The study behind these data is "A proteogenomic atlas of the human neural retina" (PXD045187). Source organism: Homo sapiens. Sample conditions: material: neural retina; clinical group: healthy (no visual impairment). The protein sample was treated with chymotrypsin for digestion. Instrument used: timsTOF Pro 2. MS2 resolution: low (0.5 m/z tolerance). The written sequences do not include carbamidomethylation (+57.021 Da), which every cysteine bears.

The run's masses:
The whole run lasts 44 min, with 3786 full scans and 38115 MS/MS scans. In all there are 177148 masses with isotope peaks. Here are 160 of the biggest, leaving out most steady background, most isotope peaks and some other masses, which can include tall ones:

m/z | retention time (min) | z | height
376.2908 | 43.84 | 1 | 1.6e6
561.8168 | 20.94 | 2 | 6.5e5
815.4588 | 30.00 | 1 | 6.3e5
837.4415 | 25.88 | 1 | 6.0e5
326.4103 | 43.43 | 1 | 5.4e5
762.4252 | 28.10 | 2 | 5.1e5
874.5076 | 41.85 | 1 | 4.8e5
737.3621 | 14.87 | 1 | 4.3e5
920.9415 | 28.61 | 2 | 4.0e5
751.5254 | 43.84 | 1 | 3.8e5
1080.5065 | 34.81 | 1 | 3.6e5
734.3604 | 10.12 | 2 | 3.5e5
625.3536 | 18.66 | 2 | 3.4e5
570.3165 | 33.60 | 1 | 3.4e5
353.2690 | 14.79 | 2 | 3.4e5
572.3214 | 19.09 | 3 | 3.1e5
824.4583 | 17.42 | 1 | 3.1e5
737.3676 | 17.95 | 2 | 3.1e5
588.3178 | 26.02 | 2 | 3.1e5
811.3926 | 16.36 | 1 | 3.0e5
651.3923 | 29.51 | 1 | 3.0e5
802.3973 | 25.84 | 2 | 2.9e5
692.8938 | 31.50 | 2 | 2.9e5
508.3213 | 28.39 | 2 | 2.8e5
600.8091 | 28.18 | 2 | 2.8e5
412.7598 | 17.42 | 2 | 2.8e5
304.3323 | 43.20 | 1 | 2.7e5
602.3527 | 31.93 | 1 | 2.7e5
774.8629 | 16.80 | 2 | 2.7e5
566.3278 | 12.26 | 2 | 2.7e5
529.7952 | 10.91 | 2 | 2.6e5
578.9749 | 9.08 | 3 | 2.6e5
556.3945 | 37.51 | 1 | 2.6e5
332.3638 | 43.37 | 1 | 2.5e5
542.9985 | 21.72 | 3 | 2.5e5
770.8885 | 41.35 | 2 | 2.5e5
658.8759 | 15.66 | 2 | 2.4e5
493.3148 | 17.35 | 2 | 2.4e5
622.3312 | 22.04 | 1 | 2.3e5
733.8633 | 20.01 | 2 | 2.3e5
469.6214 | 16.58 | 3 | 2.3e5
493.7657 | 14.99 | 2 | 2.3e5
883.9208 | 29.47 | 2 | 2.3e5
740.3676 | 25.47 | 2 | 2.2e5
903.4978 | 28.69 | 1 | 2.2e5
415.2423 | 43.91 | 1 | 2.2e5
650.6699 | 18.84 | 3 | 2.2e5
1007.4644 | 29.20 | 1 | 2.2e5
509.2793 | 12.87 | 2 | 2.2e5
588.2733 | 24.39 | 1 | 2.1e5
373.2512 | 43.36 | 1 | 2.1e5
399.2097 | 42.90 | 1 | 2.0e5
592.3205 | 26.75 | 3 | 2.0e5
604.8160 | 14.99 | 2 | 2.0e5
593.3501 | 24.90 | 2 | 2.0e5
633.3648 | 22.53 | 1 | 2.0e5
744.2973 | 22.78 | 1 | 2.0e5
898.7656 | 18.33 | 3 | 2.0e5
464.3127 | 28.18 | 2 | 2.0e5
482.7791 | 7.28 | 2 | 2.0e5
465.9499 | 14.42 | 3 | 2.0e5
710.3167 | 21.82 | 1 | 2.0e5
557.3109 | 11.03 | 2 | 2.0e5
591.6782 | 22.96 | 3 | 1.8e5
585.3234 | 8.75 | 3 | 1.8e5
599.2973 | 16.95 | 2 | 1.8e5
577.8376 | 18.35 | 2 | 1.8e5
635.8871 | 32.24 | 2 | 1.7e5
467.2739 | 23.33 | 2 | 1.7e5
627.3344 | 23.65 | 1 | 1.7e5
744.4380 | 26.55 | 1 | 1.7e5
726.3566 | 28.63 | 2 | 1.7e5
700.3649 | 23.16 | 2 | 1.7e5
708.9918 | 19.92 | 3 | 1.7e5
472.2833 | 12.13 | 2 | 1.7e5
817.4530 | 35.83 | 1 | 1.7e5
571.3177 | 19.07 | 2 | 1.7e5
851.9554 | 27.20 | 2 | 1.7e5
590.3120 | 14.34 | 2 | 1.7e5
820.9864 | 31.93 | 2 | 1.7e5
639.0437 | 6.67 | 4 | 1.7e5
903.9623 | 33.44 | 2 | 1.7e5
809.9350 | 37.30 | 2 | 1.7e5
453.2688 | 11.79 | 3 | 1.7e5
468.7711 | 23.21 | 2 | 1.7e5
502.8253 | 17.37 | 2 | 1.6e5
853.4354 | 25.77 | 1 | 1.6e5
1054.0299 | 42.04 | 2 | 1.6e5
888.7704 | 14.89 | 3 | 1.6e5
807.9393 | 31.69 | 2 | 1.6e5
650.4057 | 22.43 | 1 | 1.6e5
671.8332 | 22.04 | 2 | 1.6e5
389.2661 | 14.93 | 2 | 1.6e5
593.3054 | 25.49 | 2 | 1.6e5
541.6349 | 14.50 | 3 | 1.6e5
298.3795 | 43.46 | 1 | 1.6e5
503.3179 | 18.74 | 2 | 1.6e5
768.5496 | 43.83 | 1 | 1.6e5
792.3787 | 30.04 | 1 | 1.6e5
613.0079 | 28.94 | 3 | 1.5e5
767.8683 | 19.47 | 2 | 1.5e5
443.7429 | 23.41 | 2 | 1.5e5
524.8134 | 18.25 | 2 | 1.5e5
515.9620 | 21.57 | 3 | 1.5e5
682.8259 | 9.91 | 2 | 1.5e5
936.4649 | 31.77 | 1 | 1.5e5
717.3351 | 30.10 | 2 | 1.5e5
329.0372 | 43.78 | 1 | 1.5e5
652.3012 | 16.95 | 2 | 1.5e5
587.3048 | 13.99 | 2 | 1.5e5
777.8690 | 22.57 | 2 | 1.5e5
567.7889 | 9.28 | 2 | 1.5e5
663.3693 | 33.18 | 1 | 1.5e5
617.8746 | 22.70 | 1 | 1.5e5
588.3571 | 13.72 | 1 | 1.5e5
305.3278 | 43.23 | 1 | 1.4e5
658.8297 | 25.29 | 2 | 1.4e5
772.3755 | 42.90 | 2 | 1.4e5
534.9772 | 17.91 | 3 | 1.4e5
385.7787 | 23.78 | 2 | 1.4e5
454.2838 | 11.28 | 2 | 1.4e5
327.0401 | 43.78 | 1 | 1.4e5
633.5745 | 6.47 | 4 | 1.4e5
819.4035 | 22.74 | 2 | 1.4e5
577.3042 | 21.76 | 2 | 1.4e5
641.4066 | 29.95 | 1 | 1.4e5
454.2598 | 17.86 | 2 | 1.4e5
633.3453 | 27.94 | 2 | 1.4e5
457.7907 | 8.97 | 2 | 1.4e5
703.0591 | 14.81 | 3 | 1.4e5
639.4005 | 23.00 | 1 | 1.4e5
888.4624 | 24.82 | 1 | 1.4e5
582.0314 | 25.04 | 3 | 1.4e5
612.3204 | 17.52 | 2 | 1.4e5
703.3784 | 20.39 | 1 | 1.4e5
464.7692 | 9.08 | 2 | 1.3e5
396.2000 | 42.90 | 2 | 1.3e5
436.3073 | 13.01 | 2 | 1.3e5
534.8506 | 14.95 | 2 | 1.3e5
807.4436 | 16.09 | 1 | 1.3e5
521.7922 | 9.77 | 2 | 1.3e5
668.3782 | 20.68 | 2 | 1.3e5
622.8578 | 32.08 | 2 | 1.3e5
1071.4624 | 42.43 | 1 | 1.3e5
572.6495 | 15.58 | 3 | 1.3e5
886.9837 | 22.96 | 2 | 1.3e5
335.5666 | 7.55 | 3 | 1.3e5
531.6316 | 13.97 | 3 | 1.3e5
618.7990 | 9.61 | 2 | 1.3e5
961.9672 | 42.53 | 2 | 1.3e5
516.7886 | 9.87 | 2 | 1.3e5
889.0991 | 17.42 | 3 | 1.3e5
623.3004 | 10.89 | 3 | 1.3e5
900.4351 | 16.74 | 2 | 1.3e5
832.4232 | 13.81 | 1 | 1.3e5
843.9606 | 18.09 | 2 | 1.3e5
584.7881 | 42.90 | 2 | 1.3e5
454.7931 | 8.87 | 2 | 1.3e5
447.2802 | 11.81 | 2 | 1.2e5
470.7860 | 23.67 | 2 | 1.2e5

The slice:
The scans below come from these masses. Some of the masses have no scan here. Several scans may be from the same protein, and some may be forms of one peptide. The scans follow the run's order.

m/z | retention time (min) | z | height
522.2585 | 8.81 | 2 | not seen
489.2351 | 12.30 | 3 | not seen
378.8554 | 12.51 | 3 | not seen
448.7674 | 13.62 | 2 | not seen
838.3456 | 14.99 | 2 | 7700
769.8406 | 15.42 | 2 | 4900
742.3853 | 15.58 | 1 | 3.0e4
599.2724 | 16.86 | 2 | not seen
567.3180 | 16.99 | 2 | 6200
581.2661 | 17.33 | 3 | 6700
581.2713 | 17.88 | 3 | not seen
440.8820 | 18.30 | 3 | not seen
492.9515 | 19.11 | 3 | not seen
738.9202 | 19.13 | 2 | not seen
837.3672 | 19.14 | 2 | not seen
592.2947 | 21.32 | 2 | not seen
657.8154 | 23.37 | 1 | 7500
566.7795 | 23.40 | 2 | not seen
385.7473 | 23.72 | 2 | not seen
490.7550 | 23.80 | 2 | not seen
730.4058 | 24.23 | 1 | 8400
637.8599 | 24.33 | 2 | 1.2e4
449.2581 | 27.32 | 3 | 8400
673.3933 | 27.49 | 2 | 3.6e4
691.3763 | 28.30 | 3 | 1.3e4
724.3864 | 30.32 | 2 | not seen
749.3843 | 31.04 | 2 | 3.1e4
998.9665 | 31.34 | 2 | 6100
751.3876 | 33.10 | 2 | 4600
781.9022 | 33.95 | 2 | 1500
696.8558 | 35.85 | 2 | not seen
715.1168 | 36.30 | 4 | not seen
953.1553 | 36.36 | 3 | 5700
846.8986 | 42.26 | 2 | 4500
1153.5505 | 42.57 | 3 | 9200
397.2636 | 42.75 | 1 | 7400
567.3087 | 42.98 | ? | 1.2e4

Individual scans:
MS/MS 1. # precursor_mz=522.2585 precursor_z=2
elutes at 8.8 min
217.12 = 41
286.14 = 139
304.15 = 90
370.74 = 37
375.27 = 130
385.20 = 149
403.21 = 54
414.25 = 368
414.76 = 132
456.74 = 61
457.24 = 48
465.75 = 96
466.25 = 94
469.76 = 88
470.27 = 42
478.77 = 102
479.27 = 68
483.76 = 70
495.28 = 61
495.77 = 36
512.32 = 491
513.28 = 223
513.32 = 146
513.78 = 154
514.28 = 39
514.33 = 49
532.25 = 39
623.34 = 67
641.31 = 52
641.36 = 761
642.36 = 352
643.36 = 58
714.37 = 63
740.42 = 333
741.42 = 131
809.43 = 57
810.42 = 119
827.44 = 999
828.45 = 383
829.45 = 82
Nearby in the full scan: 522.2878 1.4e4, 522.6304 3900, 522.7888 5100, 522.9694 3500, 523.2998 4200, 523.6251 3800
Labelled peaks: 375.27 (y3 +RSL) | 512.32 (y4 +H) | 641.36 (y5 +E) | 740.42 (y6 +V) | 370.74 (y6²⁺) | 827.44 (y7 +S) | 414.25 (y7²⁺) | 478.77 (y8²⁺ +E) | 217.12 (b2 +SE) | 304.15 (b3 +S) | 403.21 (b4 +V) | 532.25 (b5 +E) | 456.74 (b8²⁺ +HRS) | 495.28 (y4-NH3) | 623.34 (y5-H2O) | 809.43 (y7-H2O) | 810.42 (y7-NH3) | 469.76 (y8-H2O²⁺) | 286.14 (b3-H2O) | 385.20 (b4-H2O) | 642.36 (y5 M+1) | 741.42 (y6 M+1) | 828.45 (y7 M+1)
Proposed sequence: SESVEHRSL
Match confidence: 99%
Source protein: Interphotoreceptor matrix proteoglycan 2 (IMPG2, Q9BZV3)

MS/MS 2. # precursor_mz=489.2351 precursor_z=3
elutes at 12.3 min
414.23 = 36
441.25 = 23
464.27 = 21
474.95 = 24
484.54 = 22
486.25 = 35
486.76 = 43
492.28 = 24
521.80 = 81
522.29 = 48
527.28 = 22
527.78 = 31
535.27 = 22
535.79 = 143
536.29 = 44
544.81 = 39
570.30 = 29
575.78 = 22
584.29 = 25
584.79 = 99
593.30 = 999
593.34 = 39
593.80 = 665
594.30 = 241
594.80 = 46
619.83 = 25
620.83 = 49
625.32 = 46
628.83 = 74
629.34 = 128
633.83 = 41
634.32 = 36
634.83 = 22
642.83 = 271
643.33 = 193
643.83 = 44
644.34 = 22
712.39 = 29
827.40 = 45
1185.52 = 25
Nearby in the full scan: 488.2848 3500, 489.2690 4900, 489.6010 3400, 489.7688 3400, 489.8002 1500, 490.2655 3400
Labelled peaks: 712.39 (b6) | 827.40 (b7 +D) | 414.23 (b7²⁺) | 486.25 (b9²⁺ +SG) | 535.79 (b10²⁺ +V) | 1185.52 (b11 +D) | 593.30 (b11²⁺) | 642.83 (b12²⁺ +V)
Proposed sequence: RSPKENDSGVDVY
Match confidence: 99%
Source protein: Interphotoreceptor matrix proteoglycan 2 (IMPG2, Q9BZV3)

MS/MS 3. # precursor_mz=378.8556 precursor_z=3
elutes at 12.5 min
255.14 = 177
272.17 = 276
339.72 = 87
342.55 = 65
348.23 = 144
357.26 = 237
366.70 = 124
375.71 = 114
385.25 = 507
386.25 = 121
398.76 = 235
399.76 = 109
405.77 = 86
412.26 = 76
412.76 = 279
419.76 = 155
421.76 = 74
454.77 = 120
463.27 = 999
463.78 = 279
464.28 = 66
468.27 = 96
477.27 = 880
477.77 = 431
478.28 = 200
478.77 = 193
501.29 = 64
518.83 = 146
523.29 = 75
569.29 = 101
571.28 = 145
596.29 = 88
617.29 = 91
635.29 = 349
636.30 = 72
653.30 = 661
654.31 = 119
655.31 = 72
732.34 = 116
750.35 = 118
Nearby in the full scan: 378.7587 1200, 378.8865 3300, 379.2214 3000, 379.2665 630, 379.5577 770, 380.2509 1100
Labelled peaks: 596.29 (y4) | 653.30 (y5 +G) | 750.35 (y6 +P) | 375.71 (y6²⁺) | 272.17 (b2 +DR) | 385.25 (b3 +L) | 348.23 (b6²⁺ +PGR) | 412.76 (b7²⁺ +E) | 477.27 (b8²⁺ +E) | 501.29 (y8-H2O²⁺) | 255.14 (b2-NH3) | 468.27 (b8-H2O²⁺) | 357.26 (a3) | 386.25 (b3 M+1) | 654.31 (y5 M+1)
Proposed sequence: DRLPGREEY
Match confidence: 99%
Source protein: Interphotoreceptor matrix proteoglycan 2 (IMPG2, Q9BZV3)

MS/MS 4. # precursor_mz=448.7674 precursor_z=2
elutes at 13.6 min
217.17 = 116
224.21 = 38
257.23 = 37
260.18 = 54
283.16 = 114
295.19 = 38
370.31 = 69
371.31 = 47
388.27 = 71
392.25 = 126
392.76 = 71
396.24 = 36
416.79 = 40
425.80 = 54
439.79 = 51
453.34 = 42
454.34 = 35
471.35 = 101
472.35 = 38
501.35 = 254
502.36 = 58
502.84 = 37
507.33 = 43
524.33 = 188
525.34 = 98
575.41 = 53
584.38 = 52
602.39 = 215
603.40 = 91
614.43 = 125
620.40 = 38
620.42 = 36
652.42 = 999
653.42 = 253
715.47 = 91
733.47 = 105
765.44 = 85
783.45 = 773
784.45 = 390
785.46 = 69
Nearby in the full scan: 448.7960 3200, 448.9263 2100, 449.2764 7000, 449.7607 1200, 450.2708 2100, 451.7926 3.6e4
Labelled peaks: 283.16 (y2 +TY) | 396.24 (y3 +L) | 524.33 (y4 +K) | 652.42 (y5 +K) | 783.45 (y6 +M) | 392.25 (y6²⁺) | 501.35 (b4) | 614.43 (b5 +L) | 715.47 (b6 +T) | 507.33 (y4-NH3) | 765.44 (y6-H2O) | 217.17 (a2) | 439.79 (p-H2O²⁺) | 502.36 (b4 M+1) | 653.42 (y5 M+1) | 784.45 (y6 M+1)
Proposed sequence: IMKKLTY
Match confidence: 99%
Source protein: Interphotoreceptor matrix proteoglycan 2 (IMPG2, Q9BZV3)

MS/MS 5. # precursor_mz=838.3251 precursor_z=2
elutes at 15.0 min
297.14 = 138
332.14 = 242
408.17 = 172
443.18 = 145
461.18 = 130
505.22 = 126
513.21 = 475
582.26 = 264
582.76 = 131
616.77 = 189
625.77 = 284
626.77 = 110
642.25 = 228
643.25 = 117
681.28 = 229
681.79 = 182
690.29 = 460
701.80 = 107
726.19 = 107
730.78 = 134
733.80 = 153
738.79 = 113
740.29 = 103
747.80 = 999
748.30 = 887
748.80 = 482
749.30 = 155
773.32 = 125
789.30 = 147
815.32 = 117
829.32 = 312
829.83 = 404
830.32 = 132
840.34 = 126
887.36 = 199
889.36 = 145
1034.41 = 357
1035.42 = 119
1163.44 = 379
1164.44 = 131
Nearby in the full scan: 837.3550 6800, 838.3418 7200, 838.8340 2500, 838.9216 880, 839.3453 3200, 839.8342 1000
Labelled peaks: 297.14 (y2 +DY) | 513.21 (y4 +SE) | 642.25 (y5 +E) | 789.30 (y6 +F) | 332.14 (b4) | 773.32 (b8) | 887.36 (b9 +N) | 1034.41 (b10 +F) | 1163.44 (b11 +E) | 582.26 (b11²⁺) | 625.77 (b12²⁺ +S) | 690.29 (b13²⁺ +E) | 747.80 (b14²⁺ +D) | 408.17 (y3-H2O) | 829.32 (p-H2O²⁺) | 643.25 (y5 M+1) | 1035.42 (b10 M+1) | 1164.44 (b11 M+1)
Proposed sequence: GGCGGNRNNFESEDY
Match confidence: 99%
Source protein: Amyloid beta precursor like protein 2 (APLP2, Q06481)

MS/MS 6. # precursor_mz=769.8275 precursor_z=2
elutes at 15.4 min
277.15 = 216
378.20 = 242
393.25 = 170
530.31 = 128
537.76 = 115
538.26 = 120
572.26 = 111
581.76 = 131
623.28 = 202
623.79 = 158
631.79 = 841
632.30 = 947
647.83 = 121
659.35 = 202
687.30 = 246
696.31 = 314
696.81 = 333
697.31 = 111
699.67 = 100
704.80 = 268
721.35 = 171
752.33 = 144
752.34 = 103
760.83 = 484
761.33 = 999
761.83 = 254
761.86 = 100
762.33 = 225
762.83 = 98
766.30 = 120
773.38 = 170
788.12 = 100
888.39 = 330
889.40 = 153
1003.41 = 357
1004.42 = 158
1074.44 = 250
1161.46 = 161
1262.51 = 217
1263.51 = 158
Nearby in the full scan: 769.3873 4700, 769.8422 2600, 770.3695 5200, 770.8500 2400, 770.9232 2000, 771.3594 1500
Labelled peaks: 393.25 (y3 +ARF) | 530.31 (y4 +H) | 659.35 (y5 +E) | 773.38 (y6 +N) | 888.39 (y7 +D) | 1003.41 (y8 +D) | 1074.44 (y9 +A) | 537.76 (y9²⁺) | 1161.46 (y10 +S) | 1262.51 (y11 +T) | 631.79 (y11²⁺) | 696.31 (y12²⁺ +E) | 277.15 (b2 +FE) | 378.20 (b3 +T) | 766.30 (b7) | 572.26 (y10-H2O²⁺) | 687.30 (b12²⁺ or y12-H2O²⁺) | 760.83 (p-H2O²⁺) | 889.40 (y7 M+1) | 1004.42 (y8 M+1) | 1263.51 (y11 M+1)
Proposed sequence: FETSADDNEHARF
Match confidence: 99%
Source protein: Amyloid beta precursor like protein 2 (APLP2, Q06481)

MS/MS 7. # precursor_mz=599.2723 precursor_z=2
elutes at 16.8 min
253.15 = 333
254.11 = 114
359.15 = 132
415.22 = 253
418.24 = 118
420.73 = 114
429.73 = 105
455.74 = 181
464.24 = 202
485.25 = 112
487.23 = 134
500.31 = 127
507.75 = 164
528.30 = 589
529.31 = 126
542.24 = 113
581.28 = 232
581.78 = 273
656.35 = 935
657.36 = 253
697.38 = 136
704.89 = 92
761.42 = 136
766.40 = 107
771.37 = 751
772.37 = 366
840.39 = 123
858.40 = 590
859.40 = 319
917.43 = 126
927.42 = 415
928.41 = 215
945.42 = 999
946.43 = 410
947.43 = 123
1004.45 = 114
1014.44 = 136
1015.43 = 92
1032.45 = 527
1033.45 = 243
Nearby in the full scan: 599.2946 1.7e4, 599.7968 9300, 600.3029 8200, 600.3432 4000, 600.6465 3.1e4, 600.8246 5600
Labelled peaks: 253.15 (y2 +SF) | 542.24 (y5 +DSS) | 415.22 (b3 +REE) | 528.30 (b4 +L) | 656.35 (b5 +Q) | 771.37 (b6 +D) | 858.40 (b7 +S) | 429.73 (b7²⁺) | 945.42 (b8 +S) | 1032.45 (b9 +S) | 840.39 (b7-H2O) | 927.42 (b8-H2O) | 1014.44 (b9-H2O) | 500.31 (a4) | 917.43 (a8) | 1004.45 (a9) | 529.31 (b4 M+1) | 657.36 (b5 M+1) | 772.37 (b6 M+1) | 859.40 (b7 M+1) | 946.43 (b8 M+1) | 1033.45 (b9 M+1)
Proposed sequence: REELQDSSSF
Match confidence: 99%
Source protein: Interphotoreceptor matrix proteoglycan 2 (IMPG2, Q9BZV3)

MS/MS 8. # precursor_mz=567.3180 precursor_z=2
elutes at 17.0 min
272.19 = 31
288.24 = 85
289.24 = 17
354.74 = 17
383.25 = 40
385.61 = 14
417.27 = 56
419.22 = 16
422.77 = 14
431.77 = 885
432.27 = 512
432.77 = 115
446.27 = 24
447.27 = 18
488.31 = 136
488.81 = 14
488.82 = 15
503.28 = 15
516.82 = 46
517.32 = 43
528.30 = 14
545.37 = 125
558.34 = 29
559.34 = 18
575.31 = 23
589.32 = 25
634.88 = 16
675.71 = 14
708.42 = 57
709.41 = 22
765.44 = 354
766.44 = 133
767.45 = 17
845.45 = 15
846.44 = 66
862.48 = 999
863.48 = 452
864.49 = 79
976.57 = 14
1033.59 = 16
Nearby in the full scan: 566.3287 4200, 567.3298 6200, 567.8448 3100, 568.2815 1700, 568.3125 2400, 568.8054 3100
Labelled peaks: 288.24 (y2 +IR) | 417.27 (y3 +E) | 545.37 (y4 +K) | 708.42 (y5 +Y) | 765.44 (y6 +G) | 383.25 (y6²⁺) | 862.48 (y7 +P) | 431.77 (y7²⁺) | 488.31 (y8²⁺ +L) | 516.82 (y9²⁺ +G) | 272.19 (b3 +TGL) | 589.32 (b6 +PGY) | 846.44 (b8 +KE) | 558.34 (p-H2O²⁺) | 709.41 (y5 M+1) | 766.44 (y6 M+1) | 863.48 (y7 M+1)
Proposed sequence: TGLPGYKEIR
Match confidence: 99%
Source protein: Interphotoreceptor matrix proteoglycan 2 (IMPG2, Q9BZV3)

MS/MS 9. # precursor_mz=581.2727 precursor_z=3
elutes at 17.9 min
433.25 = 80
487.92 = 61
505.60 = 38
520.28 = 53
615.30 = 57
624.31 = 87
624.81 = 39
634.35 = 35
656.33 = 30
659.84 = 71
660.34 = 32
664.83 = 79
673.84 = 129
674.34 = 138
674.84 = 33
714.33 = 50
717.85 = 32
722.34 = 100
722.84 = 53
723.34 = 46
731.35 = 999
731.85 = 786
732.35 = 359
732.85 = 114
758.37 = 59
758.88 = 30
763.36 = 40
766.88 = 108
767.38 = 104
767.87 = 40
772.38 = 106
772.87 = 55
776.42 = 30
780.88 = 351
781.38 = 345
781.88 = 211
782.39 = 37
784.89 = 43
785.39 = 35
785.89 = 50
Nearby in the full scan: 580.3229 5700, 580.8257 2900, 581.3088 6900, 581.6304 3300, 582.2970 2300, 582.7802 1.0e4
Relative to scan 2, the neutral mass is about 276.11 Da heavier. Moved by the same mass, divided by the ion's charge: scan 2's b9²⁺ to 624.31 (b11²⁺ here), b10²⁺ to 673.84 (b12²⁺ here), b11²⁺ to 731.35 (b13²⁺ here), b12²⁺ to 780.88 (b14²⁺ here).
Labelled peaks: 433.25 (b3 +EFR) | 520.28 (b4 +S) | 624.31 (b11²⁺) | 673.84 (b12²⁺ +V) | 731.35 (b13²⁺ +D) | 780.88 (b14²⁺ +V) | 722.34 (b13-H2O²⁺)
Proposed sequence: EFRSPKENDSGVDVY
Match confidence: 99%
Source protein: Interphotoreceptor matrix proteoglycan 2 (IMPG2, Q9BZV3)

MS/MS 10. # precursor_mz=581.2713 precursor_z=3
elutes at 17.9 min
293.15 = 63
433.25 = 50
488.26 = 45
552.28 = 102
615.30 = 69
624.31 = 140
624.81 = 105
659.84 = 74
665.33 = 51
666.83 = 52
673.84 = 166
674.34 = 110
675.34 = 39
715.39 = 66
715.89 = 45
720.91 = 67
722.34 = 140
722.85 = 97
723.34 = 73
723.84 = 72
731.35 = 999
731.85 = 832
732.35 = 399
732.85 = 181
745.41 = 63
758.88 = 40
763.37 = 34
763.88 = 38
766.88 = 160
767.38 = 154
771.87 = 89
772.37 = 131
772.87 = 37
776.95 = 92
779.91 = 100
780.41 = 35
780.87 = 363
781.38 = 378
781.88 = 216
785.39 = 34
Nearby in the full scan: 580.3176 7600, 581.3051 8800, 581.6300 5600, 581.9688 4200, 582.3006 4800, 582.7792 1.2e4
The same precursor as scan 9 and at about the same time. The peaks in common include that scan's b3, b11²⁺, b12²⁺, b13²⁺ and b14²⁺.
Labelled peaks: 552.28 (y5) | 433.25 (b3 +EFR) | 745.41 (b6 +SPK) | 624.31 (b11²⁺) | 673.84 (b12²⁺ +V) | 731.35 (b13²⁺ +D) | 780.87 (b14²⁺ +V) | 722.34 (b13-H2O²⁺) | 771.87 (b14-H2O²⁺)
Proposed sequence: EFRSPKENDSGVDVY
Match confidence: 99%
Source protein: Interphotoreceptor matrix proteoglycan 2 (IMPG2, Q9BZV3)

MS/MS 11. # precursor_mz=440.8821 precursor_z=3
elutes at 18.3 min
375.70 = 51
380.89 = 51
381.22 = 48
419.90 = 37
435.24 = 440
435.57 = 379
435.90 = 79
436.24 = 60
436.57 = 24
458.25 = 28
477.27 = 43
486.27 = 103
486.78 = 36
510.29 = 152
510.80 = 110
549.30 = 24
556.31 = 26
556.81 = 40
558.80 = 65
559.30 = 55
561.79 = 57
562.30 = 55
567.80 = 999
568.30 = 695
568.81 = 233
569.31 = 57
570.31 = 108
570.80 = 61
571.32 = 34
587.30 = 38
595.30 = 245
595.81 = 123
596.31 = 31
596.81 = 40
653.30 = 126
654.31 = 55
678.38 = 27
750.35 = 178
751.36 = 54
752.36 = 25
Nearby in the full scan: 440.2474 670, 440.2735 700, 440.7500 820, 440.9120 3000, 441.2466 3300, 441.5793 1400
Against scan 3, this peptide measures about 186.08 Da heavier. The peaks in common include that scan's y5 and y6. Shifted by that mass, divided by the ion's charge: that scan's b8²⁺ to 570.31 (b9²⁺ here).
Labelled peaks: 653.30 (y5) | 750.35 (y6 +P) | 510.29 (y8²⁺ +RL) | 567.80 (y9²⁺ +D) | 570.31 (b9²⁺) | 654.31 (y5 M+1) | 751.36 (y6 M+1)
Proposed sequence: WDRLPGREEY
Match confidence: 99%
Source protein: Interphotoreceptor matrix proteoglycan 2 (IMPG2, Q9BZV3)

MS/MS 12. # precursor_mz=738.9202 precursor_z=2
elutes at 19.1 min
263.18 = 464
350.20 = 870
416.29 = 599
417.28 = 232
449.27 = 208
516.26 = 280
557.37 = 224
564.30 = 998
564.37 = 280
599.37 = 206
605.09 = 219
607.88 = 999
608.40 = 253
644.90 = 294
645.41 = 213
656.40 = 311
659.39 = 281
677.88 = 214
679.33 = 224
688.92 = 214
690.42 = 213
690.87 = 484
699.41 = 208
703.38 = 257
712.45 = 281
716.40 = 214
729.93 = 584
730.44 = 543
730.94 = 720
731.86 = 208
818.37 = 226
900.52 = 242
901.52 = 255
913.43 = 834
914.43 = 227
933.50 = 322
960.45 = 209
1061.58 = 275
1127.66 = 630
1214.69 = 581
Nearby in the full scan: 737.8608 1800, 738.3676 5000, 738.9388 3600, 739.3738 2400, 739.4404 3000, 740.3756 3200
Labelled peaks: 263.18 (y2 +PF) | 350.20 (y3 +S) | 449.27 (y4 +V) | 690.42 (y6 +LK) | 818.37 (y7 +Q) | 933.50 (y8 +D) | 1061.58 (y9 +K) | 644.90 (y11²⁺ +KV) | 416.29 (b4) | 659.39 (b6 +KD) | 900.52 (b8 +QL) | 1127.66 (b10 +KV) | 564.30 (b10²⁺) | 1214.69 (b11 +S) | 607.88 (b11²⁺) | 656.40 (b12²⁺ +P) | 516.26 (a5) | 729.93 (p-H2O²⁺) | 417.28 (b4 M+1)
Proposed sequence: TSKVKDQLKVSPF
Match confidence: 99%
Source protein: Interphotoreceptor matrix proteoglycan 2 (IMPG2, Q9BZV3)

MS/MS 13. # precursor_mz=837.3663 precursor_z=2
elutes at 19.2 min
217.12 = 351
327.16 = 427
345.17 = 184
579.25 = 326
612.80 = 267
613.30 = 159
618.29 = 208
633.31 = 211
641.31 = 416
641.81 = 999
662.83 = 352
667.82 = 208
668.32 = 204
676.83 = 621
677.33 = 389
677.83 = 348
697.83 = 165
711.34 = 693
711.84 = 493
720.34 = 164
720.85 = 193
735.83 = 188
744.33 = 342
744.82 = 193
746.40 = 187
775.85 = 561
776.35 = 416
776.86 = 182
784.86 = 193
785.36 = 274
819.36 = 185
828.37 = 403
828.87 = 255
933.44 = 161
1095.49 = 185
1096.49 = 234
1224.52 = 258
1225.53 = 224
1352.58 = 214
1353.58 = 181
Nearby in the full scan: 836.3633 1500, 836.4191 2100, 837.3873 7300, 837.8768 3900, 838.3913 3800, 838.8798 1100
Labelled peaks: 579.25 (y6) | 744.33 (y14²⁺) | 746.40 (b7) | 1095.49 (b10 +DAY) | 1224.52 (b11 +E) | 612.80 (b11²⁺) | 641.31 (b12²⁺ +G) | 1352.58 (b13 +A) | 676.83 (b13²⁺) | 720.34 (b14²⁺ +S) | 784.86 (b15²⁺ or y15-H2O²⁺) | 828.37 (p-H2O²⁺) | 1225.53 (b11 M+1) | 1353.58 (b13 M+1)
Proposed sequence: SVPHPEVDAYEGASES
Match confidence: 99%
Source protein: Interphotoreceptor matrix proteoglycan 2 (IMPG2, Q9BZV3)

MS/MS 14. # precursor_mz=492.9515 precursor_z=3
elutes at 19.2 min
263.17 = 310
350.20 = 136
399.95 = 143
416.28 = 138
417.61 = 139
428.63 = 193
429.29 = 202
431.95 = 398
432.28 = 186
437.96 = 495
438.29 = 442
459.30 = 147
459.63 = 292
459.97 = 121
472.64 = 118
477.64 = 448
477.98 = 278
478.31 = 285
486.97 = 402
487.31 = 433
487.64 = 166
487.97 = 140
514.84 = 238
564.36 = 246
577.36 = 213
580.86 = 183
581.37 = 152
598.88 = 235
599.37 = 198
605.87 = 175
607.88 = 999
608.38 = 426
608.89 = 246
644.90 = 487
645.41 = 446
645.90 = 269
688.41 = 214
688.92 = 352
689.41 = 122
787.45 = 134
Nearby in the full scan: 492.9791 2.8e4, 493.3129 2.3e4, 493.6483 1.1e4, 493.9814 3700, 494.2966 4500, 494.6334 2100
The same neutral mass as scan 12, in a different charge state and at about the same time. The peaks in common include scan 12's b4, b10²⁺, b11²⁺, y2, y3 and y11²⁺.
Labelled peaks: 263.17 (y2 +PF) | 350.20 (y3 +S) | 577.36 (y5 +KV) | 580.86 (y10²⁺) | 644.90 (y11²⁺ +K) | 688.41 (y12²⁺ +S) | 416.28 (b4) | 787.45 (b7 +KDQ) | 514.84 (b9²⁺ +LK) | 564.36 (b10²⁺ +V) | 607.88 (b11²⁺ +S) | 437.96 (b12³⁺ +P) | 598.88 (b11-H2O²⁺) | 487.31 (p-H2O³⁺)
Proposed sequence: TSKVKDQLKVSPF
Match confidence: 99%
Source protein: Interphotoreceptor matrix proteoglycan 2 (IMPG2, Q9BZV3)

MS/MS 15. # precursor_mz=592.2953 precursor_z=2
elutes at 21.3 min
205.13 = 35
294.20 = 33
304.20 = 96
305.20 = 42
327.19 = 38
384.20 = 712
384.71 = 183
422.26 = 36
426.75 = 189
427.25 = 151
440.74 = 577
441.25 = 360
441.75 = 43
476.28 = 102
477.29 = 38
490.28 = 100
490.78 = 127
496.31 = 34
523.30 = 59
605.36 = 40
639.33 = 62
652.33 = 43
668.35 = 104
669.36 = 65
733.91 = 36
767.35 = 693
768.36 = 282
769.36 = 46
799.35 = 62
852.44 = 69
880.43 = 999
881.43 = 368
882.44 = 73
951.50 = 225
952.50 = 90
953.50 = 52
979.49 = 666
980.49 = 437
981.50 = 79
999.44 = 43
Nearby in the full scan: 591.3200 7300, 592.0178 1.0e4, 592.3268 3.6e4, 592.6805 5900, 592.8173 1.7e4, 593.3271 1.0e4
Labelled peaks: 205.13 (y1 +W) | 304.20 (y2 +V) | 294.20 (b2 +RH) | 422.26 (b3 +Q) | 523.30 (b4 +T) | 652.33 (b5 +E) | 767.35 (b6 +D) | 384.20 (b6²⁺) | 880.43 (b7 +L) | 440.74 (b7²⁺) | 979.49 (b8 +V) | 490.28 (b8²⁺) | 852.44 (a7) | 951.50 (a8) | 768.36 (b6 M+1) | 881.43 (b7 M+1) | 980.49 (b8 M+1)
Proposed sequence: RHQTEDLVW
Match confidence: 99%
Source protein: Interphotoreceptor matrix proteoglycan 2 (IMPG2, Q9BZV3)

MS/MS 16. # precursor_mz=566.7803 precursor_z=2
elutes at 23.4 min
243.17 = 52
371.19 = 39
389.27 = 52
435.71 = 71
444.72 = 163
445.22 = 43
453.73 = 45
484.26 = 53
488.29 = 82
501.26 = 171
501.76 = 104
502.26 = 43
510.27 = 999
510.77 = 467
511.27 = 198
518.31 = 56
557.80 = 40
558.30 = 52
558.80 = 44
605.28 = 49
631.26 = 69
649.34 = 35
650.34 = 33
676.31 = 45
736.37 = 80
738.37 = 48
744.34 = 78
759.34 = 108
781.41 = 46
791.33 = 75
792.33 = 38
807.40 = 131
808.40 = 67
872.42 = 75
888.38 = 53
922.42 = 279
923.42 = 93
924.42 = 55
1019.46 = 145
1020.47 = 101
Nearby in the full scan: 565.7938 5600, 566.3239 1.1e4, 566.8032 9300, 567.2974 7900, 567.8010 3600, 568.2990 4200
Labelled peaks: 389.27 (y3 +KEL) | 518.31 (y4 +E) | 649.34 (y5 +M) | 736.37 (y6 +S) | 807.40 (y7 +A) | 922.42 (y8 +D) | 1019.46 (y9 +P) | 510.27 (y9²⁺) | 484.26 (b5) | 744.34 (b7 +ME) | 872.42 (b8 +K) | 243.17 (y2-H2O) | 371.19 (y3-H2O) | 631.26 (y5-H2O) | 557.80 (p-H2O²⁺) | 808.40 (y7 M+1) | 923.42 (y8 M+1) | 1020.47 (y9 M+1)
Proposed sequence: LPDASMEKEL
Match confidence: 99%
Source protein: Interphotoreceptor matrix proteoglycan 2 (IMPG2, Q9BZV3)

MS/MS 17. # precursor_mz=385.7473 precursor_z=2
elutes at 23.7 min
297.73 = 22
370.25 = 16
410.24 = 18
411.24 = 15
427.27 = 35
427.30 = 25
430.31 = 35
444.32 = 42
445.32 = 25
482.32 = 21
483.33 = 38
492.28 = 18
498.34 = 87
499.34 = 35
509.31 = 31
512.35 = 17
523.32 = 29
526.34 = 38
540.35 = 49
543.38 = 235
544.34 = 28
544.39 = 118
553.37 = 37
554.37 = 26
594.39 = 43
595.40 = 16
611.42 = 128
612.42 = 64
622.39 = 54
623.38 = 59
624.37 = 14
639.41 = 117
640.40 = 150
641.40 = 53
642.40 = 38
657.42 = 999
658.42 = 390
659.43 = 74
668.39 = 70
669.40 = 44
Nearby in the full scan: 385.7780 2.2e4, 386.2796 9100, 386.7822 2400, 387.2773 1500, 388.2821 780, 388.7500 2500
Labelled peaks: 444.32 (y4) | 543.38 (y5 +V) | 657.42 (y6 +N) | 483.33 (b4) | 540.35 (b5 +G) | 639.41 (b6 +V) | 427.27 (y4-NH3) | 526.34 (y5-NH3) | 640.40 (y6-NH3) | 523.32 (b5-NH3) | 622.39 (b6-NH3) | 611.42 (a6) | 544.34 (y5 M+1) | 641.40 (y6-NH3 M+1) | 658.42 (y6 M+1)
Proposed sequence: INVRGVL
Match confidence: 99%
Source protein: Interphotoreceptor matrix proteoglycan 2 (IMPG2, Q9BZV3)

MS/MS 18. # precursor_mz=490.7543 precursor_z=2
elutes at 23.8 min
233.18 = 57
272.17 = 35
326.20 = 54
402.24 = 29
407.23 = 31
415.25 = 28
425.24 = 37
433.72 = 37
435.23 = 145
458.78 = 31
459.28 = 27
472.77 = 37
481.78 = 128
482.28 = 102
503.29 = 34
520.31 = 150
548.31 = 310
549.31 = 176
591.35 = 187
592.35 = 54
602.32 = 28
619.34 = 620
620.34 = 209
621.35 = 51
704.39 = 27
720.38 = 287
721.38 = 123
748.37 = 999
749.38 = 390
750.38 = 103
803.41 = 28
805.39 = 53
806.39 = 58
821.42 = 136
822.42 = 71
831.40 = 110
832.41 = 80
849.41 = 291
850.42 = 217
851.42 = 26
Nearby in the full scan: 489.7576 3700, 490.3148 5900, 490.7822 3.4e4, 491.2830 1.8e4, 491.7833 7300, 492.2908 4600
Labelled peaks: 233.18 (y2 +TL) | 272.17 (b2 +RD) | 435.23 (b3 +Y) | 548.31 (b4 +I) | 619.34 (b5 +A) | 748.37 (b6 +E) | 849.41 (b7 +T) | 415.25 (y4-H2O) | 806.39 (y7-H2O) | 602.32 (b5-NH3) | 831.40 (b7-H2O) | 407.23 (a3) | 520.31 (a4) | 591.35 (a5) | 720.38 (a6) | 821.42 (a7) | 481.78 (p-H2O²⁺) | 620.34 (b5 M+1) | 749.38 (b6 M+1)
Proposed sequence: RDYIAETL
Match confidence: 99%
Source protein: Interphotoreceptor matrix proteoglycan 2 (IMPG2, Q9BZV3)

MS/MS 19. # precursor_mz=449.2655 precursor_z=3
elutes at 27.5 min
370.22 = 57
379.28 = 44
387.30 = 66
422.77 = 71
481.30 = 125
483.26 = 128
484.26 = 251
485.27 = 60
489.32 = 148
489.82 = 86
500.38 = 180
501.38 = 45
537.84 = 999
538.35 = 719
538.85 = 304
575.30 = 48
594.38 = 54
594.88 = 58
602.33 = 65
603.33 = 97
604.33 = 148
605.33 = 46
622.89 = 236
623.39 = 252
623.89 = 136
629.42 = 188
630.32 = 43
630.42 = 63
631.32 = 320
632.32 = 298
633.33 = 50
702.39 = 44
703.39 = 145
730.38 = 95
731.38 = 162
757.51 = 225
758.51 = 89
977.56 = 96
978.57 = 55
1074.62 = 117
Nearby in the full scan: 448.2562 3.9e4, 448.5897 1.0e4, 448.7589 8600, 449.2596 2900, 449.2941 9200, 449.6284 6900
Compared with scan 8, the neutral mass is about 212.15 Da heavier. Shifted by that mass, divided by the ion's charge: that scan's y2 to 500.38 (y4 here), y3 to 629.42 (y5 here), y4 to 757.51 (y6 here), y6 to 977.56 (y8 here), y6²⁺ to 489.32 (y8²⁺ here).
Labelled peaks: 387.30 (y3 +RVL) | 500.38 (y4 +I) | 629.42 (y5 +E) | 757.51 (y6 +K) | 379.28 (y6²⁺) | 977.56 (y8 +GY) | 489.32 (y8²⁺) | 1074.62 (y9 +P) | 537.84 (y9²⁺) | 594.38 (y10²⁺ +L) | 622.89 (y11²⁺ +G) | 483.26 (y4-NH3) | 501.38 (y4 M+1) | 630.32 (y5 M+1) | 758.51 (y6 M+1) | 978.57 (y8 M+1)
Proposed sequence: TGLPGYKEIRVL
Match confidence: 99%
Source protein: Interphotoreceptor matrix proteoglycan 2 (IMPG2, Q9BZV3)

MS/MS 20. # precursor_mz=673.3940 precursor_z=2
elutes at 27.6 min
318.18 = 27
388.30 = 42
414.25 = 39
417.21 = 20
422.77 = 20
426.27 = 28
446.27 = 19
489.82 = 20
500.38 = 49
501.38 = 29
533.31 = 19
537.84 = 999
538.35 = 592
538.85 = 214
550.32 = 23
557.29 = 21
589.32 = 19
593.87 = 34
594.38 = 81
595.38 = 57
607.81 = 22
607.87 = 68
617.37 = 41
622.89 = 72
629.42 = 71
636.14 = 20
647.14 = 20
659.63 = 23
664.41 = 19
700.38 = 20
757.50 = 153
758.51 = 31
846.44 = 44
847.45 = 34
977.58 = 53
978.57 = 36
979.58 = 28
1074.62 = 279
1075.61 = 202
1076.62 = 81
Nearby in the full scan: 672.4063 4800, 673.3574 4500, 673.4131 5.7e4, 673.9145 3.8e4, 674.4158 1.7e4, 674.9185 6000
The same neutral mass as scan 19, in a different charge state and at about the same time. Recurring here: scan 19's y4, y5, y6, y8, y9, y9²⁺, y10²⁺ and y11²⁺.
Labelled peaks: 500.38 (y4) | 629.42 (y5 +E) | 757.50 (y6 +K) | 977.58 (y8 +GY) | 1074.62 (y9 +P) | 537.84 (y9²⁺) | 594.38 (y10²⁺ +L) | 622.89 (y11²⁺ +G) | 426.27 (b5) | 589.32 (b6 +Y) | 846.44 (b8 +KE) | 700.38 (b7-NH3) | 758.51 (y6 M+1) | 978.57 (y8 M+1) | 1075.61 (y9 M+1)
Proposed sequence: TGLPGYKEIRVL
Match confidence: 99%
Source protein: Interphotoreceptor matrix proteoglycan 2 (IMPG2, Q9BZV3)

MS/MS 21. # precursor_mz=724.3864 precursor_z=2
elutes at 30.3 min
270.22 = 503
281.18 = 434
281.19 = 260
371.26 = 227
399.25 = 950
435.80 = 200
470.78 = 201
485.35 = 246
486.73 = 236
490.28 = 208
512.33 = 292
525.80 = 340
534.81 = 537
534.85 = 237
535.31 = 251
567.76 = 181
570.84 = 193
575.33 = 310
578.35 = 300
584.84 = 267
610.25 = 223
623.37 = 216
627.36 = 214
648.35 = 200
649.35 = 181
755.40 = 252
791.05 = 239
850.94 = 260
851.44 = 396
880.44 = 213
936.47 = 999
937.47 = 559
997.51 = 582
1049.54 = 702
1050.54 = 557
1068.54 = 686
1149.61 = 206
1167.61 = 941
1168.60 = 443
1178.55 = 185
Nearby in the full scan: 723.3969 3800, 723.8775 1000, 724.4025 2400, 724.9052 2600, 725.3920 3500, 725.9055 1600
Labelled peaks: 281.18 (y2 +VY) | 578.35 (y5 +PTV) | 936.47 (y8 +DDK) | 1049.54 (y9 +L) | 1178.55 (y10 +E) | 270.22 (b3 +GLV) | 399.25 (b4 +E) | 512.33 (b5 +L) | 627.36 (b6 +D) | 435.80 (b8²⁺ +DK) | 1068.54 (b10 +PT) | 534.81 (b10²⁺) | 1167.61 (b11 +V) | 1149.61 (b11-H2O) | 371.26 (a4) | 937.47 (y8 M+1) | 1050.54 (y9 M+1) | 1168.60 (b11 M+1)
Proposed sequence: GLVELDDKPTVVY
Match confidence: 98%
Source protein: Interphotoreceptor matrix proteoglycan 2 (IMPG2, Q9BZV3)

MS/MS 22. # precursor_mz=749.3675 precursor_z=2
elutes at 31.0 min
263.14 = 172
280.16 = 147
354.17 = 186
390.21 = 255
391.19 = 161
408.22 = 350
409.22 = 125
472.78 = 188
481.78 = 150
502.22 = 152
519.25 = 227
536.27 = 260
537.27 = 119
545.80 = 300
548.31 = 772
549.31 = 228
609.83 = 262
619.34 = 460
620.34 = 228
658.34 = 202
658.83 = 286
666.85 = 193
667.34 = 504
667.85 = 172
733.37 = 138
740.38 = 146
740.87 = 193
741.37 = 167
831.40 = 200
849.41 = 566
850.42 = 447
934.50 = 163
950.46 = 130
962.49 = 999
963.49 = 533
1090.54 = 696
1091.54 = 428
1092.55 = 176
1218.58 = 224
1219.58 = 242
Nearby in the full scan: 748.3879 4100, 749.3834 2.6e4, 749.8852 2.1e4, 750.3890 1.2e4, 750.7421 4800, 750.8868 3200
Compared with scan 18, the neutral mass is about 517.23 Da heavier. The peaks in common include that scan's b4, b5 and b7.
Labelled peaks: 280.16 (y2 +NF) | 408.22 (y3 +Q) | 536.27 (y4 +Q) | 950.46 (y8) | 548.31 (b4) | 619.34 (b5 +A) | 849.41 (b7 +ET) | 962.49 (b8 +L) | 481.78 (b8²⁺) | 1090.54 (b9 +Q) | 545.80 (b9²⁺) | 1218.58 (b10 +Q) | 609.83 (b10²⁺) | 666.85 (b11²⁺ +N) | 263.14 (y2-NH3) | 390.21 (y3-H2O) | 519.25 (y4-NH3) | 733.37 (y6-NH3) | 831.40 (b7-H2O) | 934.50 (a8) | 740.38 (p-H2O²⁺) | 409.22 (y3 M+1) | 537.27 (y4 M+1) | 549.31 (b4 M+1) | 620.34 (b5 M+1) | 963.49 (b8 M+1) | 1091.54 (b9 M+1)
Proposed sequence: RDYIAETLQQNF
Match confidence: 99%
Source protein: Interphotoreceptor matrix proteoglycan 2 (IMPG2, Q9BZV3)

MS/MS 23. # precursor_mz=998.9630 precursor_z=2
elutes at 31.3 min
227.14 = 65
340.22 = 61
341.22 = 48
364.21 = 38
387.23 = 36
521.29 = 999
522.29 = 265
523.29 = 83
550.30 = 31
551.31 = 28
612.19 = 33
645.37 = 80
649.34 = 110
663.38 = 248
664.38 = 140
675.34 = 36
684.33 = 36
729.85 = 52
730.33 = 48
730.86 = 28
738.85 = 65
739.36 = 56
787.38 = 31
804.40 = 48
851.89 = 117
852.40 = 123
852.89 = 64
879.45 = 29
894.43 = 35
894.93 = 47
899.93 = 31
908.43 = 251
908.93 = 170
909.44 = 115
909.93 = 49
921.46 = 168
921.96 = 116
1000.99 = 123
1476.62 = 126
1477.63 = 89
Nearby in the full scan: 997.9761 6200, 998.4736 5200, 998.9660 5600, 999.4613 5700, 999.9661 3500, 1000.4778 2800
Labelled peaks: 521.29 (y4) | 649.34 (y5 +Q) | 550.30 (b5) | 663.38 (b6 +L) | 1476.62 (b13) | 738.85 (b13²⁺) | 787.38 (b14²⁺ +P) | 851.89 (b15²⁺ +E) | 908.43 (b16²⁺ +L) | 364.21 (b3-H2O) | 645.37 (b6-H2O) | 664.38 (b6 M+1) | 1477.63 (b13 M+1)
Proposed sequence: HPFPALPENEDTQPELY
Match confidence: 90%
Source protein: Amyloid beta precursor like protein 2 (APLP2, Q06481)

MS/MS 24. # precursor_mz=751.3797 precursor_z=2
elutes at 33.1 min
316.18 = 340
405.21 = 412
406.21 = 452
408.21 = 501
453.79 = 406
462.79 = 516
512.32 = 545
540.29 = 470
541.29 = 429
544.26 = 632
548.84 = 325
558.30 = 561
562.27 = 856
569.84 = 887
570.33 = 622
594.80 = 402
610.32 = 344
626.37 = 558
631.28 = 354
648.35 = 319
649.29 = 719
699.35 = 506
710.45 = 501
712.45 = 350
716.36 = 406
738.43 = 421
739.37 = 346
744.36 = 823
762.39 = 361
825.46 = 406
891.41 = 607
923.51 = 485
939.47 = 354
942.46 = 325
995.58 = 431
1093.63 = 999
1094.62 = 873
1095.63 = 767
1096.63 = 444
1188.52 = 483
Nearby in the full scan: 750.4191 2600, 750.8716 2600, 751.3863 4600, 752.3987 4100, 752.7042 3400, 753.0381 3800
Labelled peaks: -
Proposed sequence: none found

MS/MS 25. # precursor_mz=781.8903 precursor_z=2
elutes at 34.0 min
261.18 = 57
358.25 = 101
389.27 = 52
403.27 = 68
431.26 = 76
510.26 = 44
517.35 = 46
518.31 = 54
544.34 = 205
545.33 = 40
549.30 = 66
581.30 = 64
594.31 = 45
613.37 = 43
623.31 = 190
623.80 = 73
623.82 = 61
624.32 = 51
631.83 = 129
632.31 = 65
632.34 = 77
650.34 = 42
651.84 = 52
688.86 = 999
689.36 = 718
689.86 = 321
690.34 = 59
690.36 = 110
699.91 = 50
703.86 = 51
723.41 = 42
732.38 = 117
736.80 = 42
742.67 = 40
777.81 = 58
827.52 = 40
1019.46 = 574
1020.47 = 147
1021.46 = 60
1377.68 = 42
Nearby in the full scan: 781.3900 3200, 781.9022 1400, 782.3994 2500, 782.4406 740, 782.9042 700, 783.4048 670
Relative to scan 16, this peptide measures about 430.22 Da heavier. Shared peaks include that scan's y3, y4, y9 and y9²⁺.
Labelled peaks: 261.18 (y2 +EL) | 389.27 (y3 +K) | 518.31 (y4 +E) | 1019.46 (y9) | 510.26 (y9²⁺) | 688.86 (y12²⁺ +PFL) | 732.38 (y13²⁺ +S) | 431.26 (b4) | 544.34 (b5 +L) | 827.52 (b8 +PDA) | 651.84 (b12²⁺) | 632.34 (y5-NH3) | 723.41 (y13-H2O²⁺) | 623.31 (b6-H2O) | 403.27 (a4) | 613.37 (a6) | 545.33 (b5 M+1) | 1020.47 (y9 M+1)
Proposed sequence: VSPFLPDASMEKEL
Match confidence: 99%
Source protein: Interphotoreceptor matrix proteoglycan 2 (IMPG2, Q9BZV3)

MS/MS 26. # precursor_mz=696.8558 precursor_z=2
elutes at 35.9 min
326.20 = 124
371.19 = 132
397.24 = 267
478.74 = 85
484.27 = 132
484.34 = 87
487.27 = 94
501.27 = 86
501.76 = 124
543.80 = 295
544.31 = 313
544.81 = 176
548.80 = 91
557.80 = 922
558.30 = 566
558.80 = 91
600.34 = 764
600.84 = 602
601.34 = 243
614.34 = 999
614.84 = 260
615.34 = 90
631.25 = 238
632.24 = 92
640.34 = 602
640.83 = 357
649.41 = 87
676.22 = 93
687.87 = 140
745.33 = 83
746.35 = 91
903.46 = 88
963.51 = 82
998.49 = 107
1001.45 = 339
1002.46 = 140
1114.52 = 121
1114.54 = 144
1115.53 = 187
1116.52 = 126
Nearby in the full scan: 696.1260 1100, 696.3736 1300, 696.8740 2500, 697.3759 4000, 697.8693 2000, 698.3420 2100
Compared with scan 16, this peptide measures about 260.15 Da heavier. Shared peaks include that scan's b5. Shifted by that mass, divided by the ion's charge: scan 16's y3 to 649.41 (y5 here), y9²⁺ to 640.34 (y11²⁺ here).
Labelled peaks: 649.41 (y5) | 640.34 (y11²⁺) | 326.20 (b3 +LPD) | 397.24 (b4 +A) | 484.27 (b5 +S) | 1001.45 (b9) | 501.27 (b9²⁺) | 1114.54 (b10 +L) | 557.80 (b10²⁺) | 614.34 (b11²⁺ +I) | 687.87 (p-H2O²⁺) | 1002.46 (b9 M+1)
Proposed sequence: LPDASMEKELIF
Match confidence: 99%
Source protein: Interphotoreceptor matrix proteoglycan 2 (IMPG2, Q9BZV3)

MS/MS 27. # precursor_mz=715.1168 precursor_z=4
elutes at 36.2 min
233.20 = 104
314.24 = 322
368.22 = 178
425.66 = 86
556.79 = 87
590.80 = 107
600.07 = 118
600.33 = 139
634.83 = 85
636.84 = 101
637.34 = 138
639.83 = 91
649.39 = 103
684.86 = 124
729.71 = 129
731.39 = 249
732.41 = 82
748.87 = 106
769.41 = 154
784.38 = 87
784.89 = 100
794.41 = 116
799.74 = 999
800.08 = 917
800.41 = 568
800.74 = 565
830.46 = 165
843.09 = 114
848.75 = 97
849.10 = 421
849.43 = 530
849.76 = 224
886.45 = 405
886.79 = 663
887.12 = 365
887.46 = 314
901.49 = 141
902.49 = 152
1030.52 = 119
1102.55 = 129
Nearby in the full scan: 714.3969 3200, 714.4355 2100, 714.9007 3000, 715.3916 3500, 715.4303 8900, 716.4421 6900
Labelled peaks: 731.39 (y6) | 830.46 (y7 +V) | 901.49 (y8 +A) | 1030.52 (y9 +E) | 634.83 (y17³⁺) | 729.71 (y20³⁺ +GVK) | 799.74 (y22³⁺ +PN) | 849.10 (y23³⁺ +F) | 886.79 (y24³⁺ +L) | 314.24 (b3 +SIL) | 732.41 (y6 M+1)
Proposed sequence: SILFPNGVKICPDESVAEAVANHVKY
Match confidence: 90%
Source protein: Interphotoreceptor matrix proteoglycan 2 (IMPG2, Q9BZV3)

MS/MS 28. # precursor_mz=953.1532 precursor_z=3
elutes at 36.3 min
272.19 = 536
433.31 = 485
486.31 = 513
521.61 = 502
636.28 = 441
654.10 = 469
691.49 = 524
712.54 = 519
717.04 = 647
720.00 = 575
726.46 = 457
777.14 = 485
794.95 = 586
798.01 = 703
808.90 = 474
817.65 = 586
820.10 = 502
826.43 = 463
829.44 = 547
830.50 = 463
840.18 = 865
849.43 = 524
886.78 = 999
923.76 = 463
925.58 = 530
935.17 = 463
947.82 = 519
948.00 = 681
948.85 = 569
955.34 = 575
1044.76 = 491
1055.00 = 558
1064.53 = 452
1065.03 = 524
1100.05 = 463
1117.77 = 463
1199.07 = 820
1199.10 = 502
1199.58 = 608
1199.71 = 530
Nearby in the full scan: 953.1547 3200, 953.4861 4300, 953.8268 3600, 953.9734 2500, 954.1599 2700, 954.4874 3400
Labelled peaks: 1065.03 (y19²⁺) | 1199.07 (y22²⁺ +PNG) | 829.44 (b15²⁺) | 1100.05 (b21²⁺)
Proposed sequence: SILFPNGVKICPDESVAEAVANHVKY
Match confidence: 60%
Source protein: Interphotoreceptor matrix proteoglycan 2 (IMPG2, Q9BZV3), if the peptide is right

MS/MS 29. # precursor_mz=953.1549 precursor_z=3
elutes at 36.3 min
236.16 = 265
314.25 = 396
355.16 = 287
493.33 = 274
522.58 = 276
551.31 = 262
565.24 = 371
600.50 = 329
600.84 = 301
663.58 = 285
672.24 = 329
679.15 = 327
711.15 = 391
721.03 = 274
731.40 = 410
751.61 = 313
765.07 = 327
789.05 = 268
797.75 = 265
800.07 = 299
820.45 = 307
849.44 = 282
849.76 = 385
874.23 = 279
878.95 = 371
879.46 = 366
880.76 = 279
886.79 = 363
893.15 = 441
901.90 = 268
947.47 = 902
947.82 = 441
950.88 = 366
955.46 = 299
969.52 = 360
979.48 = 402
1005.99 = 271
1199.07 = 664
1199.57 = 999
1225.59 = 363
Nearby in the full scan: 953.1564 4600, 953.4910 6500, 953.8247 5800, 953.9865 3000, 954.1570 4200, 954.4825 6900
Same neutral mass as scan 27, in a different charge state and at about the same time. The peaks in common include that scan's b3, y6, y22³⁺ and y24³⁺.
Labelled peaks: 731.40 (y6) | 551.31 (y10²⁺) | 600.84 (y11²⁺ +V) | 1199.57 (y22²⁺) | 800.07 (y22³⁺) | 886.79 (y24³⁺ +LF) | 314.25 (b3 +SIL) | 672.24 (b6 +FPN) | 878.95 (b16²⁺) | 979.48 (b18²⁺ +AE) | 1225.59 (b23²⁺) | 893.15 (b25³⁺ +VK) | 1005.99 (b19-NH3²⁺ or b19-H2O²⁺) | 947.47 (p-H2O³⁺)
Proposed sequence: SILFPNGVKICPDESVAEAVANHVKY
Match confidence: 90%
Source protein: Interphotoreceptor matrix proteoglycan 2 (IMPG2, Q9BZV3)

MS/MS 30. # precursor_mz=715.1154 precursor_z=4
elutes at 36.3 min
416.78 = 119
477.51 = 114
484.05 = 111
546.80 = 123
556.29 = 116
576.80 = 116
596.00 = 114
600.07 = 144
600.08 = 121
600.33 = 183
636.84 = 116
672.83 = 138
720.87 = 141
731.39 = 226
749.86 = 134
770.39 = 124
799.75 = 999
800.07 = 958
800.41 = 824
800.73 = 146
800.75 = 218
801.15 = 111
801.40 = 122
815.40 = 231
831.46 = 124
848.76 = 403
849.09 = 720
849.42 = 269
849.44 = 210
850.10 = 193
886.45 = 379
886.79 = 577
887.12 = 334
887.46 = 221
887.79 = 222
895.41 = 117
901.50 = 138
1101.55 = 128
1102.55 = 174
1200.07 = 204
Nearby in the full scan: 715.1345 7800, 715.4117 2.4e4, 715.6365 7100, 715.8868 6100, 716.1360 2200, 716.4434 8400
Same precursor as scan 27 and at about the same time. Shared peaks include scan 27's y6, y8, y22³⁺, y23³⁺ and y24³⁺.
Labelled peaks: 731.39 (y6) | 901.50 (y8 +AV) | 1101.55 (y10 +AE) | 895.41 (y16²⁺) | 799.75 (y22³⁺) | 849.09 (y23³⁺ +F) | 886.79 (y24³⁺ +L)
Proposed sequence: SILFPNGVKICPDESVAEAVANHVKY
Match confidence: 90%
Source protein: Interphotoreceptor matrix proteoglycan 2 (IMPG2, Q9BZV3)

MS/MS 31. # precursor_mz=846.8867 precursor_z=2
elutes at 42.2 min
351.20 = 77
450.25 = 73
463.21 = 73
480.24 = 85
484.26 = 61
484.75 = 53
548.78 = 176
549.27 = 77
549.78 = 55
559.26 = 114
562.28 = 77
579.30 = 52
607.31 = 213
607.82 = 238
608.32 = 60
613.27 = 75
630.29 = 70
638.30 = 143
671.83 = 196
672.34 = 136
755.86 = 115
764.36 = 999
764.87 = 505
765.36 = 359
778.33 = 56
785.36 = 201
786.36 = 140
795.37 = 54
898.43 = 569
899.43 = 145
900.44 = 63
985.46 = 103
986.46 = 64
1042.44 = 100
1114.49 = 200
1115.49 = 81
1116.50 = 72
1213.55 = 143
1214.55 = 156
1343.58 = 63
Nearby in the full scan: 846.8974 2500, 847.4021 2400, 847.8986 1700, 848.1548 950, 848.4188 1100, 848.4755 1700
Labelled peaks: 351.20 (y3 +NAF) | 480.24 (y4 +E) | 579.30 (y5 +V) | 795.37 (y7 +SE) | 638.30 (b5) | 785.36 (b6 +F) | 898.43 (b7 +I) | 985.46 (b8 +S) | 1114.49 (b9 +E) | 1213.55 (b10 +V) | 607.31 (b10²⁺) | 671.83 (b11²⁺ +E) | 764.36 (b13²⁺ +NA) | 463.21 (y4-NH3) | 562.28 (y5-NH3) | 778.33 (y7-NH3) | 548.78 (b9-H2O²⁺) | 899.43 (b7 M+1) | 986.46 (b8 M+1) | 1115.49 (b9 M+1)
Proposed sequence: HLEEEFISEVENAF
Match confidence: 99%
Source protein: Interphotoreceptor matrix proteoglycan 2 (IMPG2, Q9BZV3)

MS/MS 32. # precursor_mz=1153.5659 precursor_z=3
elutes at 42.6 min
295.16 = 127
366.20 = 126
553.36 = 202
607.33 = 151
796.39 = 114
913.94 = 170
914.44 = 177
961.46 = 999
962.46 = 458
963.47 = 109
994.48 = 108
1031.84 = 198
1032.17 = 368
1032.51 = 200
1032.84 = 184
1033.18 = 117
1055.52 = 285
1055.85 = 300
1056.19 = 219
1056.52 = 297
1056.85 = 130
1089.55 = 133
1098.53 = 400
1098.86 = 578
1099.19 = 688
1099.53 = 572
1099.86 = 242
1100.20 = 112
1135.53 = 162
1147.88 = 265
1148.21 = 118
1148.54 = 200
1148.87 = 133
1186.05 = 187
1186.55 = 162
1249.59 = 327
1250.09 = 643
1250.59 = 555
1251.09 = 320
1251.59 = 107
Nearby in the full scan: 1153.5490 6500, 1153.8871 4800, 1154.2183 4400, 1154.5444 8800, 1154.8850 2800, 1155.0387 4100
Labelled peaks: 295.16 (y2 +EF) | 366.20 (y3 +A) | 607.33 (y5 +QI) | 961.46 (y9) | 1089.55 (y10 +K) | 913.94 (b16²⁺) | 1099.53 (b19²⁺ +IEE) | 1135.53 (b20²⁺ +A) | 1186.05 (b21²⁺ +T) | 1250.09 (b22²⁺ +K) | 994.48 (b27³⁺) | 1032.17 (b28³⁺ +I) | 1055.85 (b29³⁺ +A) | 1098.86 (b30³⁺ +E) | 1147.88 (p-H2O³⁺) | 962.46 (y9 M+1)
Proposed sequence: SLERPEESISNEIENVIEEATKPAGEQIAEF
Match confidence: 90%
Source protein: Interphotoreceptor matrix proteoglycan 2 (IMPG2, Q9BZV3)

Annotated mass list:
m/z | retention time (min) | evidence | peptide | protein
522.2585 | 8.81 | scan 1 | SESVEHRSL | IMPG2
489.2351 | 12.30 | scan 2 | RSPKENDSGVDVY | IMPG2
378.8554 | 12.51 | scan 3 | DRLPGREEY | IMPG2
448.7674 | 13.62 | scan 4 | IMKKLTY | IMPG2
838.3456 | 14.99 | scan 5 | GGCGGNRNNFESEDY | APLP2
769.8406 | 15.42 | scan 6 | FETSADDNEHARF | APLP2
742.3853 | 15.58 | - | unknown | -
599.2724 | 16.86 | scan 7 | REELQDSSSF | IMPG2
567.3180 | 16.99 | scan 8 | TGLPGYKEIR | IMPG2
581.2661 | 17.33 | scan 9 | EFRSPKENDSGVDVY | IMPG2
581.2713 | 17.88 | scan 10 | EFRSPKENDSGVDVY | IMPG2
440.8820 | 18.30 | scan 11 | WDRLPGREEY | IMPG2
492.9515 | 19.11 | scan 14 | TSKVKDQLKVSPF | IMPG2
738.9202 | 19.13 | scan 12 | TSKVKDQLKVSPF | IMPG2
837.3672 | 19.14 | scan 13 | SVPHPEVDAYEGASES | IMPG2
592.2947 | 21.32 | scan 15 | RHQTEDLVW | IMPG2
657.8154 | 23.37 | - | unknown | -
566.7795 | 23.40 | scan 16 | LPDASMEKEL | IMPG2
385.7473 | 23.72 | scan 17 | INVRGVL | IMPG2
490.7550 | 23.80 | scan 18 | RDYIAETL | IMPG2
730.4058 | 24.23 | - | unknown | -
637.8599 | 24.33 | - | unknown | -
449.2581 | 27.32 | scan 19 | TGLPGYKEIRVL | IMPG2
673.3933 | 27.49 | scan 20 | TGLPGYKEIRVL | IMPG2
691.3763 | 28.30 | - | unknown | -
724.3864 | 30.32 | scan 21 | GLVELDDKPTVVY | IMPG2
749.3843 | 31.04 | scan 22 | RDYIAETLQQNF | IMPG2
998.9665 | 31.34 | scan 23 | HPFPALPENEDTQPELY | APLP2
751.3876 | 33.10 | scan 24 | unknown | -
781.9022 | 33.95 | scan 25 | VSPFLPDASMEKEL | IMPG2
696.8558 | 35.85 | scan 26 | LPDASMEKELIF | IMPG2
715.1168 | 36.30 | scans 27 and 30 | SILFPNGVKICPDESVAEAVANHVKY | IMPG2
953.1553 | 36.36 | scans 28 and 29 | SILFPNGVKICPDESVAEAVANHVKY | IMPG2
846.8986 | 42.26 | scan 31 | HLEEEFISEVENAF | IMPG2
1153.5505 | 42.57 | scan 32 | SLERPEESISNEIENVIEEATKPAGEQIAEF | IMPG2
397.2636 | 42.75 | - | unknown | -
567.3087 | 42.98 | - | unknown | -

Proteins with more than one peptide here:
- Scans 1, 2, 3, 4, 7, 8, 9, 10, 11, 12, 13, 14, 15, 16, 17, 18, 19, 20, 21, 22, 25, 26, 27, 29, 30, 31 and 32: 22 peptides of Interphotoreceptor matrix proteoglycan 2 (IMPG2, Q9BZV3). These scans cover residues 82-107, 125-134, 156-171, 199-245, 255-264, 268-308, 337-349, 355-366, 383-398 and 573-597 of its 1241 residues. Scan 28 may belong here too.
- Scans 5, 6 and 23: 3 peptides of Amyloid beta precursor like protein 2 (APLP2, Q06481). These scans cover residues 341-355, 378-390 and 603-619 of its 763 residues.